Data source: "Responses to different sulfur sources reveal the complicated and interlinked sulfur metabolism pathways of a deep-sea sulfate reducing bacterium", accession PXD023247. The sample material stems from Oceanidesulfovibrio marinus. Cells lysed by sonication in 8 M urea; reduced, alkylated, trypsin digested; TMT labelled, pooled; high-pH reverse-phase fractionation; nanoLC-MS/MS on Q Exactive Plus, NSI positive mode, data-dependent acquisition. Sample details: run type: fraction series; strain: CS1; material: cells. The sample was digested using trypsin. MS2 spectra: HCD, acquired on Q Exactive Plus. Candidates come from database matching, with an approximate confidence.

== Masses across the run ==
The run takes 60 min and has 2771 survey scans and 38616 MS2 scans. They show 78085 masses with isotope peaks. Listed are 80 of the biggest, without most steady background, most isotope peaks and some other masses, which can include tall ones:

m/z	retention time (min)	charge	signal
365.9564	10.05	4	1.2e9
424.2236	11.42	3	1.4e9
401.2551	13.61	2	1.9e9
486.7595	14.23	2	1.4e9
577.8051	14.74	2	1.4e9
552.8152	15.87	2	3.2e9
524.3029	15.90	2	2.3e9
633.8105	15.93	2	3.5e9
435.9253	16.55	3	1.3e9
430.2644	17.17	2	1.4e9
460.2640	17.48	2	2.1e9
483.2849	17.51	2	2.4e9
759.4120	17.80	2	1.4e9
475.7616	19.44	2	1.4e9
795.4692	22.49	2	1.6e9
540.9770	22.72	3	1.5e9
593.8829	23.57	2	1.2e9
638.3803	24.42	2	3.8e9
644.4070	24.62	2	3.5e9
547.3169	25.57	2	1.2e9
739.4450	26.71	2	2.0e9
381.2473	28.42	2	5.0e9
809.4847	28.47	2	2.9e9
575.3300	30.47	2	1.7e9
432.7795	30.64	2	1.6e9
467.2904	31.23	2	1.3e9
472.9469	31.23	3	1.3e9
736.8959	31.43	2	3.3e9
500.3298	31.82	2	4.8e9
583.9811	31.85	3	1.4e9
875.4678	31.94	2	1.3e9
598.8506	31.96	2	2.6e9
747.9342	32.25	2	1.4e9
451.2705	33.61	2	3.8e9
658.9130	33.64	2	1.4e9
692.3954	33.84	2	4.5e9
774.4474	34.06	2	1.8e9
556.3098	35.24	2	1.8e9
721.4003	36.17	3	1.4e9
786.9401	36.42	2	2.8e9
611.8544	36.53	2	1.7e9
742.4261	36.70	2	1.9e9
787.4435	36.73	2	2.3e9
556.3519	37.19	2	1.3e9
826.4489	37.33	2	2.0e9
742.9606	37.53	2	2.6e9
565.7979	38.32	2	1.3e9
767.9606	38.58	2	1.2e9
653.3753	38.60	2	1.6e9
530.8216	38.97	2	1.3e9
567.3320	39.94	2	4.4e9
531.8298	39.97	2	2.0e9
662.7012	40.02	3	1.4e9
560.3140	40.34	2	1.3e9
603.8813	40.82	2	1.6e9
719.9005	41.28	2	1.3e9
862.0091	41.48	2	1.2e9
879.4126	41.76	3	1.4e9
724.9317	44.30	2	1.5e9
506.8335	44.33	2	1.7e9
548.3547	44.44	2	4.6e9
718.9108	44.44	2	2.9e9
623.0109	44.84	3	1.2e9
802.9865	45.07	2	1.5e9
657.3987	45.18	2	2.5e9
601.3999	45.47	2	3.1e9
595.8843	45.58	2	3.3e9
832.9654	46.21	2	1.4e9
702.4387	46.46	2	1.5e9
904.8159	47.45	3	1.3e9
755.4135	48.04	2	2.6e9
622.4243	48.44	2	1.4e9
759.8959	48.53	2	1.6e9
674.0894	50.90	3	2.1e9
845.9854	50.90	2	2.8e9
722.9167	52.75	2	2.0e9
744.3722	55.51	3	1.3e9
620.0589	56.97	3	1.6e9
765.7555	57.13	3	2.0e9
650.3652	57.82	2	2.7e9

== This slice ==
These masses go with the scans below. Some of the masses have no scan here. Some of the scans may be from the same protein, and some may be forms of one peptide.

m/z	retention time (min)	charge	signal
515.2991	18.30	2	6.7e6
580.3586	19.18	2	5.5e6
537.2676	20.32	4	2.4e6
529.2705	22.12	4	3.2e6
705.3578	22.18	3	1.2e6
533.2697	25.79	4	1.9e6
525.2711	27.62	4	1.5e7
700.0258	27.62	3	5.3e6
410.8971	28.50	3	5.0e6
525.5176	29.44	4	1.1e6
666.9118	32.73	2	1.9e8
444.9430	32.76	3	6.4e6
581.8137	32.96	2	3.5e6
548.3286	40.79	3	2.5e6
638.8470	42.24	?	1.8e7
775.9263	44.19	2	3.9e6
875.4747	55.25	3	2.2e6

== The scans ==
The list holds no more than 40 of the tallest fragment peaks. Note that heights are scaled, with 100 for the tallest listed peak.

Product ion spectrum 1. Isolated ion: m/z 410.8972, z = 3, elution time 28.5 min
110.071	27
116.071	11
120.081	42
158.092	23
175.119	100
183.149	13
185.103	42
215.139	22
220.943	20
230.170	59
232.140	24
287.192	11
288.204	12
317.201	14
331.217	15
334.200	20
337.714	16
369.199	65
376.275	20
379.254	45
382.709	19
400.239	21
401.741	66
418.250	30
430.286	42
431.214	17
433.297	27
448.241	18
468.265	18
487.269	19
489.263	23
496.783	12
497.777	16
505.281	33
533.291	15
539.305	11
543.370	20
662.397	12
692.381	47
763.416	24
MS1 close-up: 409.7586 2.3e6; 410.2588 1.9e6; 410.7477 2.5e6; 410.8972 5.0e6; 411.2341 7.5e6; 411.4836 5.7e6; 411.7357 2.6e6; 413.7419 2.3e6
Candidate: [TMT6plex]-SIFDAVHGR
Confidence: confident
Fragment ions: Imm-H = 110.071, Imm-F = 120.081, y1-NH3 = 158.092, y1 = 175.119, y3++ = 185.103, tag ion = 230.170, y2 = 232.140, b1 = 317.201, y3 = 369.199, b2 = 430.286, y4 = 468.265, y5 = 539.305, b4 = 692.381, b5 = 763.416

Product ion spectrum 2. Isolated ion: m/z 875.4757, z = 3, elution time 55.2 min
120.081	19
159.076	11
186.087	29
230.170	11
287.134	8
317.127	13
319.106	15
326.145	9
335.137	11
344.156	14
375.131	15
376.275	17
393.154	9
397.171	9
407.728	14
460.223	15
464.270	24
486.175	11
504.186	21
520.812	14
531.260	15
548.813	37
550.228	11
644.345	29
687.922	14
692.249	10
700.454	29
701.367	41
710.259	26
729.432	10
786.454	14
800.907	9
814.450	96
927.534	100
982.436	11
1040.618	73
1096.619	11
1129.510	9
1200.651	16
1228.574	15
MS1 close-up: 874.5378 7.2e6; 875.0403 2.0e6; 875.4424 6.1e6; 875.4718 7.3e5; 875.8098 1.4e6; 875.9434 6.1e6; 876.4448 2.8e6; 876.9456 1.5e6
Candidate: [TMT6plex]-VTDALLQGEEVMSEATVM[Oxidation]VK[TMT6plex]
Confidence: doubtful
Close rivals: [TMT6plex]-VTDALLQGEEVM[Oxidation]SEATVMVK[TMT6plex] - doubtful
Positional isomers that this scan does not fully resolve.
Fragment ions (top candidate): tag ion = 230.170, y1 = 376.275, b5 = 729.432

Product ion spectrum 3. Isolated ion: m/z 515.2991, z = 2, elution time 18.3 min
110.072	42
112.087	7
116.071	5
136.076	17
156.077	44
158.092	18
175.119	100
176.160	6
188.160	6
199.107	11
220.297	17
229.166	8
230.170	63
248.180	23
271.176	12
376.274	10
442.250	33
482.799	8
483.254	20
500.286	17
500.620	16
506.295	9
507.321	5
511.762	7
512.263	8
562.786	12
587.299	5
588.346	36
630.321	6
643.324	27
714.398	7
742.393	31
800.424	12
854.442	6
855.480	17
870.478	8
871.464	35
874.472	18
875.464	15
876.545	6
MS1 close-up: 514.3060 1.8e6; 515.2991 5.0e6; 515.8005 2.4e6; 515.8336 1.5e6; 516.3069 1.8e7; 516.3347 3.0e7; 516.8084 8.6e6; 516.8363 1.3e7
Candidate: [TMT6plex]-PDSNVLR
Confidence: fairly confident
Fragment ions: Imm-R-NH3 = 112.087, y1-NH3 = 158.092, y1 = 175.119, tag ion = 230.170, y2-NH3 = 271.176, b2 = 442.250, prec-H2O++ = 506.295, y5 = 588.346, b4 = 643.324, a5 = 714.398, b5 = 742.393, b6 = 855.480

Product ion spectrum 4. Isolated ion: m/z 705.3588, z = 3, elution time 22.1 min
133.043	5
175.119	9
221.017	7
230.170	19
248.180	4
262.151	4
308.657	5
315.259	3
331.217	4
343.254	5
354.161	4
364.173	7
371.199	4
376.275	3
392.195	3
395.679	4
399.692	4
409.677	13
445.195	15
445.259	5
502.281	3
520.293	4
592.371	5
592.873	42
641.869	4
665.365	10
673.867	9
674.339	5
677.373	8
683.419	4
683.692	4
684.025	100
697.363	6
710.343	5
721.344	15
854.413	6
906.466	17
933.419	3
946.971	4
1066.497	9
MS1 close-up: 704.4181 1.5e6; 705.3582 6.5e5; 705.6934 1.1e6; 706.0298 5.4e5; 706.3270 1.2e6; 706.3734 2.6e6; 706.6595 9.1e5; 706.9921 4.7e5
Candidate: [TMT6plex]-IHNM[Oxidation]VANRPDWC[Carbamidomethyl]ISR
Confidence: fairly confident
Fragment ions: Imm-C(cam) = 133.043, y1 = 175.119, tag ion = 230.170, y2 = 262.151, a1 = 315.259, b1 = 343.254, b4++ = 371.199, prec-CH4SO+++ = 684.025, b10++ = 697.363, y5 = 721.344, y7 = 933.419

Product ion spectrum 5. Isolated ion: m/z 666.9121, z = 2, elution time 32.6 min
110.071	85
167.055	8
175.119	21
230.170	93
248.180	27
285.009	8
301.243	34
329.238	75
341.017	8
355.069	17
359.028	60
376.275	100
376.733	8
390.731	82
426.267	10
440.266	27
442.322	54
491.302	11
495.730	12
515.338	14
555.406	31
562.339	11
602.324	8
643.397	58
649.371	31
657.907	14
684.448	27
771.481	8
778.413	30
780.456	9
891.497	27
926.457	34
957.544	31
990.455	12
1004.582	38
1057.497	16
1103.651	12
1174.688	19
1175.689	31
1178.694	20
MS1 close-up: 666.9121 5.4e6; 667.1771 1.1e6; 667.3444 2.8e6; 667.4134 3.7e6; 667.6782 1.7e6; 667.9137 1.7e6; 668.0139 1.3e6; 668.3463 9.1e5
Candidate: [TMT6plex]-VLIESADK[TMT6plex]
Confidence: confident
Fragment ions: tag ion = 230.170, a1 = 301.243, b1 = 329.238, y1 = 376.275, b2 = 442.322, y2 = 491.302, b3 = 555.406, y3 = 562.339, y4 = 649.371, prec-H2O++ = 657.907, b4 = 684.448, b5 = 771.481, y5 = 778.413, y6 = 891.497, b7 = 957.544, y7 = 1004.582
Further peaks fit a co-eluting peptide: [TMT6plex]-TAIQHVMPM[Oxidation]LEEAER (3+), giving y1 = 175.119, b3 = 515.338, b4 = 643.397, b5 = 780.456, y8 = 990.455

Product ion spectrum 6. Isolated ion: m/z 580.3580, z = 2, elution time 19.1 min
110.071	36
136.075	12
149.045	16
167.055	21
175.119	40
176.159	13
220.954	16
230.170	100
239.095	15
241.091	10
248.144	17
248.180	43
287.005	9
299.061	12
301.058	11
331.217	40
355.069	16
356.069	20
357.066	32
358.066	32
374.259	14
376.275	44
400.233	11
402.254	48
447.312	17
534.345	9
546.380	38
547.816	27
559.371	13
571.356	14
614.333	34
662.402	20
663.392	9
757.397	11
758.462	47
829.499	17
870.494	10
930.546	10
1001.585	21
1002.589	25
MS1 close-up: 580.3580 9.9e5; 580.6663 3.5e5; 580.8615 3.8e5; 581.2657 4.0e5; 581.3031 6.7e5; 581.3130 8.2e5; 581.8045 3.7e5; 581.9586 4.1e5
Candidate: [TMT6plex]-TAPDVAK[TMT6plex]
Confidence: confident
Fragment ions: tag ion = 230.170, b1 = 331.217, a2 = 374.259, y1 = 376.275, b2 = 402.254, y2 = 447.312, y3 = 546.380, prec-H2O++ = 571.356, b4 = 614.333, y5 = 758.462, y6 = 829.499

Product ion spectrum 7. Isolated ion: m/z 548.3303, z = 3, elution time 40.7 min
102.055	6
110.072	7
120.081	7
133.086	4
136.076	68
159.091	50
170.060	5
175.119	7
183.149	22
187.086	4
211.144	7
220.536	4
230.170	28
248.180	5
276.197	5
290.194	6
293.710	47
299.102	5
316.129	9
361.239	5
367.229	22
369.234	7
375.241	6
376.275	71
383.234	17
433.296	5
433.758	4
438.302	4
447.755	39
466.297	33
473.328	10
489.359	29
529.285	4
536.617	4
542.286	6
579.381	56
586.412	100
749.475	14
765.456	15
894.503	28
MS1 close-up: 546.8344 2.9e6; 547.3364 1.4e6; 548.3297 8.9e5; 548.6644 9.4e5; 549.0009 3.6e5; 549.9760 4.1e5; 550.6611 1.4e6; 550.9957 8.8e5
Candidate: [TMT6plex]-HVLWEYPIK[TMT6plex]
Confidence: confident
Fragment ions: Imm-E = 102.055, Imm-H = 110.072, Imm-Y = 136.076, Imm-W = 159.091, PI-CO internal = 183.149, PI internal = 211.144, tag ion = 230.170, b3++ = 290.194, y3++ = 293.710, WE internal = 316.129, b1 = 367.229, y4++ = 375.241, y1 = 376.275, b4++ = 383.234, a2 = 438.302, b5++ = 447.755, b2 = 466.297, y2 = 489.359, b6++ = 529.285, b3 = 579.381, y3 = 586.412, y4 = 749.475, b4 = 765.456, b5 = 894.503

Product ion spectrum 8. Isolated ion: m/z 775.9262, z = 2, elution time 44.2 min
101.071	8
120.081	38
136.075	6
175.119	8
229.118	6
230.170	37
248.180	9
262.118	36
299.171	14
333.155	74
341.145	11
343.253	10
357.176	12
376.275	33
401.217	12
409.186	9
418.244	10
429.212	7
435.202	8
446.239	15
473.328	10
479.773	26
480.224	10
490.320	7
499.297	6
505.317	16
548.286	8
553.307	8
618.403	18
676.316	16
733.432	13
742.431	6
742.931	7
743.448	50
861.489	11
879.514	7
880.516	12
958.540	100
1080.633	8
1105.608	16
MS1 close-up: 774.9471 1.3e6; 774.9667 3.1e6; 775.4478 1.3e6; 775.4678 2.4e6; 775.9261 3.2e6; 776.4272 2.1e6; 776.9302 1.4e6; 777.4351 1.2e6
Candidate: FNALFPGADIEK[TMT6plex]
Confidence: confident
Fragment ions: Imm-F = 120.081, DI internal = 229.118, tag ion = 230.170, b2 = 262.118, NAL internal = 299.171, b3 = 333.155, PGAD internal = 341.145, GADI internal = 357.176, y1 = 376.275, a4 = 418.244, b4-NH3 = 429.212, b4 = 446.239, y7++ = 479.773, y2 = 505.317, y8++ = 553.307, y3 = 618.403, y4 = 733.432, y6 = 861.489, y7 = 958.540, y8 = 1105.608

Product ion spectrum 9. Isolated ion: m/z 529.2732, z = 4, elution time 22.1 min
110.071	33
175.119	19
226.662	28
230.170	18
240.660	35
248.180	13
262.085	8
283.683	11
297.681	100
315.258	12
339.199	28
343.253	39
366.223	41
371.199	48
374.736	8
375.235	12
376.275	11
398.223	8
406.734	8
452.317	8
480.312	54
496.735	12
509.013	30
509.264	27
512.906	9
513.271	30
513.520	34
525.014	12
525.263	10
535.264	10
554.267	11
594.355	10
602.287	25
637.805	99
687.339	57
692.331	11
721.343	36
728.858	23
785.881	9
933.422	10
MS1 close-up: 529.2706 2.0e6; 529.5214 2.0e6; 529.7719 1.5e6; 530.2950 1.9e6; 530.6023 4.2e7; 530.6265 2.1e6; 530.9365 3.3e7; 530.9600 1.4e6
Same neutral mass as scan 4, in a different charge state and at about the same time. Recurring here: that scan's b1, b4++, y1, y5 and y7.
Candidate: [TMT6plex]-IHNM[Oxidation]VANRPDWC[Carbamidomethyl]ISR
Confidence: confident
Fragment ions: Imm-H = 110.071, y1 = 175.119, tag ion = 230.170, b2++ = 240.660, NM[Oxidation] internal = 262.085, b3++ = 297.681, a1 = 315.258, b1 = 343.253, b4++ = 371.199, y3 = 375.235, a2 = 452.317, b2 = 480.312, b7++ = 513.271, prec-NH3++++ = 525.014, prec-NH3++++ isotope = 525.263, y4 = 535.264, b3 = 594.355, y9++ = 602.287, y10++ = 637.805, y11++ = 687.339, y5 = 721.343, y7 = 933.422

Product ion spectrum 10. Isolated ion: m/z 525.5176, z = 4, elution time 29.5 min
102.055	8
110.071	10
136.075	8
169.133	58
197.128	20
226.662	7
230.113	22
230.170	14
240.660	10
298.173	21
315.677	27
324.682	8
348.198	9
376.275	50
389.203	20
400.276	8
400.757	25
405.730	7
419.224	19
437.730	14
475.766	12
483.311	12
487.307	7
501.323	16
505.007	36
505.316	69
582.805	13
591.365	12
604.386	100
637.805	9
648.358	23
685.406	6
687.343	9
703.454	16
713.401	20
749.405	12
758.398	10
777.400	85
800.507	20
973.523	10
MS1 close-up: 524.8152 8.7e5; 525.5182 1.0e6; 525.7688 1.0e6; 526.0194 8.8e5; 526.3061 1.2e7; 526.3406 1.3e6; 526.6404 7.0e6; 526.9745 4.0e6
Candidate: [TMT6plex]-IHN[Deamidated]MVANRPDWC[Carbamidomethyl]ISR
Confidence: doubtful
Fragment ions: Imm-H = 110.071, tag ion = 230.170, b2++ = 240.660, b3++ = 298.173, y10++ = 637.805, y11++ = 687.343

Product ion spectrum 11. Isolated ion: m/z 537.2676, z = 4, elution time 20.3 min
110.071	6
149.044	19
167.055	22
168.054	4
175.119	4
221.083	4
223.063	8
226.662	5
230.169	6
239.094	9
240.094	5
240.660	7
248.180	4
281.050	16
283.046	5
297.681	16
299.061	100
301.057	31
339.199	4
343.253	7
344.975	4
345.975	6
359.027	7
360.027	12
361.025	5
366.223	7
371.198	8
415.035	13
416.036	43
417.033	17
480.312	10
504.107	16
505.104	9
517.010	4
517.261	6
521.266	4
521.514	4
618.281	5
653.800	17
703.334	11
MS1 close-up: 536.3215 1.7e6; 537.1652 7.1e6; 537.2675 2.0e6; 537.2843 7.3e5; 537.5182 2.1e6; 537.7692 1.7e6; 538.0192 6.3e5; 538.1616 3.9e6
Against scan 9, the neutral mass is about 31.98 Da heavier. Recurring here: that scan's b1, b2, b2++, b3++, b4++ and y1. Shifted by that mass, divided by the ion's charge: that scan's y9++ to 618.281, y10++ to 653.800, y11++ to 703.334.
Candidate: [TMT6plex]-IHNM[Oxidation]VANRPDW[Dioxidation]C[Carbamidomethyl]ISR
Confidence: leaning
Fragment ions: Imm-H = 110.071, y1 = 175.119, tag ion = 230.169, b2++ = 240.660, b3++ = 297.681, b1 = 343.253, b4++ = 371.198, b2 = 480.312, prec-CH4SO++++ = 521.266, prec-CH4SO++++ isotope = 521.514, y9++ = 618.281, y10++ = 653.800, y11++ = 703.334

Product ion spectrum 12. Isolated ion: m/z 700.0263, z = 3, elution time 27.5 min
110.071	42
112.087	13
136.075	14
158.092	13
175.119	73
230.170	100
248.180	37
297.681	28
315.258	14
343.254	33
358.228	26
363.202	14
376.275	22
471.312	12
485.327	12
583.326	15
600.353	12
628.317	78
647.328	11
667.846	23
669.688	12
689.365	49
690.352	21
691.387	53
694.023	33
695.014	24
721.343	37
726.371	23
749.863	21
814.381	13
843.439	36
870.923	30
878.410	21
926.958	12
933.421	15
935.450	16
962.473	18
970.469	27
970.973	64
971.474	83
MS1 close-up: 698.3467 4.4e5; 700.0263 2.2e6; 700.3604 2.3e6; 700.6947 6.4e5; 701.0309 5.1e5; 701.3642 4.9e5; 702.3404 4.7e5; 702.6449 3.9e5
Compared with scan 4, this peptide measures about 16.00 Da lighter. Shared peaks include that scan's b1, y1, y5 and y7. Moved by the same mass, divided by the ion's charge: scan 4's b4++ to 363.202, b10++ to 689.365.
Candidate: [TMT6plex]-IHNMVANRPDWC[Carbamidomethyl]ISR
Confidence: fairly confident
Fragment ions: Imm-H = 110.071, Imm-R-NH3 = 112.087, y1-NH3 = 158.092, y1 = 175.119, tag ion = 230.170, b3++ = 297.681, a1 = 315.258, b1 = 343.254, b4++ = 363.202, b8++ = 583.326, b10++ = 689.365, prec-H2O+++ = 694.023, y5 = 721.343, y14++ = 878.410, y7 = 933.421, b14++ = 962.473

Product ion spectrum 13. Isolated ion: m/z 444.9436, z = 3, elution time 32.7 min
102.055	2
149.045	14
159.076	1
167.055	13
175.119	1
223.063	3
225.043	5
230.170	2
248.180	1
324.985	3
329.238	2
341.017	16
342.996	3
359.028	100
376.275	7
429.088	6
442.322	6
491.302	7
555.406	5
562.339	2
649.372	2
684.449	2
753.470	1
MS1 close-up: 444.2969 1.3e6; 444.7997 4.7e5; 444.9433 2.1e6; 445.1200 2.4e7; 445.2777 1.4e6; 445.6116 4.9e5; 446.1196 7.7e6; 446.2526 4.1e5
Same neutral mass as scan 5, at another charge and at about the same time. Recurring here: that scan's b1, b2, b3, b4, y1, y2, y3 and y4.
Candidate: [TMT6plex]-VLIESADK[TMT6plex]
Confidence: confident
Fragment ions: Imm-E = 102.055, tag ion = 230.170, b1 = 329.238, y1 = 376.275, b2 = 442.322, y2 = 491.302, b3 = 555.406, y3 = 562.339, y4 = 649.372, b4 = 684.449, b5-H2O = 753.470

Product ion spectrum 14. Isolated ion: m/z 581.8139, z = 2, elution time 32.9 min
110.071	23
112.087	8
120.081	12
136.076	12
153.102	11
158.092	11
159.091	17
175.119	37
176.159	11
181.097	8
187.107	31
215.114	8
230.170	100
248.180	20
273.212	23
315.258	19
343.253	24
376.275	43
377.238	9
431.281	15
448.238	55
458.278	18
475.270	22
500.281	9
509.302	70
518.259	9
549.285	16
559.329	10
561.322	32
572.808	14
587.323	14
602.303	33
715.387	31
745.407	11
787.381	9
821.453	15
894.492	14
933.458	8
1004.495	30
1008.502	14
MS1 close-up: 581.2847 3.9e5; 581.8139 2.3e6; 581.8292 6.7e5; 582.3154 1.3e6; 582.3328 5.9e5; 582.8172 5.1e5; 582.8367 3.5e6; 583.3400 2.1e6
Candidate: [TMT6plex]-W[Dioxidation]IPSWGR
Confidence: fairly confident
Fragment ions: Imm-R-NH3 = 112.087, y1-NH3 = 158.092, Imm-W = 159.091, y1 = 175.119, y2-NH3 = 215.114, tag ion = 230.170, b1 = 448.238, b2 = 561.322, prec-H2O++ = 572.808, y5 = 602.303, y6 = 715.387, b4 = 745.407

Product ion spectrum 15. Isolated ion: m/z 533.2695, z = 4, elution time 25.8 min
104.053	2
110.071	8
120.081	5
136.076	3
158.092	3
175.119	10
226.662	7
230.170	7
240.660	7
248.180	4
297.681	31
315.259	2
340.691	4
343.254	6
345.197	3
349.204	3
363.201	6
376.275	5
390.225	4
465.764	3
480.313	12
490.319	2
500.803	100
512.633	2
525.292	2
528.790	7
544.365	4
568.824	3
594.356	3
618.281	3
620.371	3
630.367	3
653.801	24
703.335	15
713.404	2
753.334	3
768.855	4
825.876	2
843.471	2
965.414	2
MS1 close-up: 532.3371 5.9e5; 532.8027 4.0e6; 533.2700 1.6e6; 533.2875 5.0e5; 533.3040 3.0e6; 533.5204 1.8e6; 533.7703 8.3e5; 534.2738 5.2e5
Relative to scan 12, this peptide measures about 31.99 Da heavier. Shared peaks include scan 12's b1, b3++, b4++ and y1. Shifted by that mass: scan 12's y5 to 753.334, y7 to 965.414.
Candidate: [TMT6plex]-IHNMVANRPDW[Dioxidation]C[Carbamidomethyl]ISR
Confidence: fairly confident
Fragment ions: Imm-M = 104.053, Imm-H = 110.071, y1-NH3 = 158.092, y1 = 175.119, tag ion = 230.170, b2++ = 240.660, b3++ = 297.681, a1 = 315.259, b1 = 343.254, b4++ = 363.201, b2 = 480.313, b3 = 594.356, y9++ = 618.281, y10++ = 653.801, y11++ = 703.335, y5 = 753.334, y12++ = 768.855, y13++ = 825.876, y7 = 965.414

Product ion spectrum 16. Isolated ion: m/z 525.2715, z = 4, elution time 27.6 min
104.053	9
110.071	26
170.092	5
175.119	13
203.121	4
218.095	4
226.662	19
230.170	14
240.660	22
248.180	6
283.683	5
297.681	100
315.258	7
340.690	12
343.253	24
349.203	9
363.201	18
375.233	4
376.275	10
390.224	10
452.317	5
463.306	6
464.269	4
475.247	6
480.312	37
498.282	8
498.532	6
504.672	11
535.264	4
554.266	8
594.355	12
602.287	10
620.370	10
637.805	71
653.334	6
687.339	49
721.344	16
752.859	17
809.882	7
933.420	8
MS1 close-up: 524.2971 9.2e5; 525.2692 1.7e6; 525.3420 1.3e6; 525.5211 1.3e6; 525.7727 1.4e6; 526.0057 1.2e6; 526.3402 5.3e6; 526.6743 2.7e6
Same neutral mass as scan 12, at another charge and at about the same time. Shared peaks include that scan's b1, b3++, b4++, y1, y5 and y7.
Candidate: [TMT6plex]-IHNMVANRPDWC[Carbamidomethyl]ISR
Confidence: confident
Fragment ions: Imm-M = 104.053, Imm-H = 110.071, y1 = 175.119, tag ion = 230.170, b2++ = 240.660, b3++ = 297.681, a1 = 315.258, b1 = 343.253, b4++ = 363.201, y3 = 375.233, a2 = 452.317, b2 = 480.312, y4 = 535.264, b3 = 594.355, y9++ = 602.287, y10++ = 637.805, y11++ = 687.339, y5 = 721.344, y12++ = 752.859, y13++ = 809.882, y7 = 933.420

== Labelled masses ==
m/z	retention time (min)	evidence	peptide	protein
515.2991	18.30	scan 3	[TMT6plex]-PDSNVLR	protein-glutamate O-methyltransferase (A0ABX6NM43)
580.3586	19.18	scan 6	[TMT6plex]-TAPDVAK[TMT6plex]	ileS
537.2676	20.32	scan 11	[TMT6plex]-IHNM[Oxidation]VANRPDW[Dioxidation]C[Carbamidomethyl]ISR (uncertain)	ileS, if the peptide is right
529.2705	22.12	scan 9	[TMT6plex]-IHNM[Oxidation]VANRPDWC[Carbamidomethyl]ISR	ileS
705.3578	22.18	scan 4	[TMT6plex]-IHNM[Oxidation]VANRPDWC[Carbamidomethyl]ISR	ileS
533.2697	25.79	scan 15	[TMT6plex]-IHNMVANRPDW[Dioxidation]C[Carbamidomethyl]ISR	ileS
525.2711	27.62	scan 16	[TMT6plex]-IHNMVANRPDWC[Carbamidomethyl]ISR	ileS
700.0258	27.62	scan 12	[TMT6plex]-IHNMVANRPDWC[Carbamidomethyl]ISR	ileS
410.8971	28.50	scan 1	[TMT6plex]-SIFDAVHGR	protein-glutamate O-methyltransferase (A0ABX6NM43)
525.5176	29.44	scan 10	[TMT6plex]-IHN[Deamidated]MVANRPDWC[Carbamidomethyl]ISR (only a guess)	ileS, if the peptide is right
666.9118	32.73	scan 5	[TMT6plex]-VLIESADK[TMT6plex]	Citramalate synthase (A0ABX6NJC9)
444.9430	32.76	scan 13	[TMT6plex]-VLIESADK[TMT6plex]	Citramalate synthase (A0ABX6NJC9)
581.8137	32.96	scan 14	[TMT6plex]-W[Dioxidation]IPSWGR	ileS
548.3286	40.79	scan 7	[TMT6plex]-HVLWEYPIK[TMT6plex]	protein-glutamate O-methyltransferase (A0ABX6NM43)
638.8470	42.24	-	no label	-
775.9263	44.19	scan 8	FNALFPGADIEK[TMT6plex]	ileS
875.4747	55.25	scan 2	[TMT6plex]-VTDALLQGEEVMSEATVM[Oxidation]VK[TMT6plex] (only a guess)	Citramalate synthase (A0ABX6NJC9), if the peptide is right

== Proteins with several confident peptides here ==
- Scans 1, 3 and 7: 3 peptides of protein-glutamate O-methyltransferase (E8L03_18395, A0ABX6NM43). These scans cover residues 570-576, 911-919 and 937-945 of its 1007 residues.
- Scans 4, 6, 8, 9, 12, 14, 15 and 16: 4 peptides of Isoleucine--tRNA ligase (ileS, A0A6P1ZMJ1). These scans cover residues 226-237, 446-452, 455-469 and 919-925 of its 949 residues. Scans 10 and 11 may belong here too.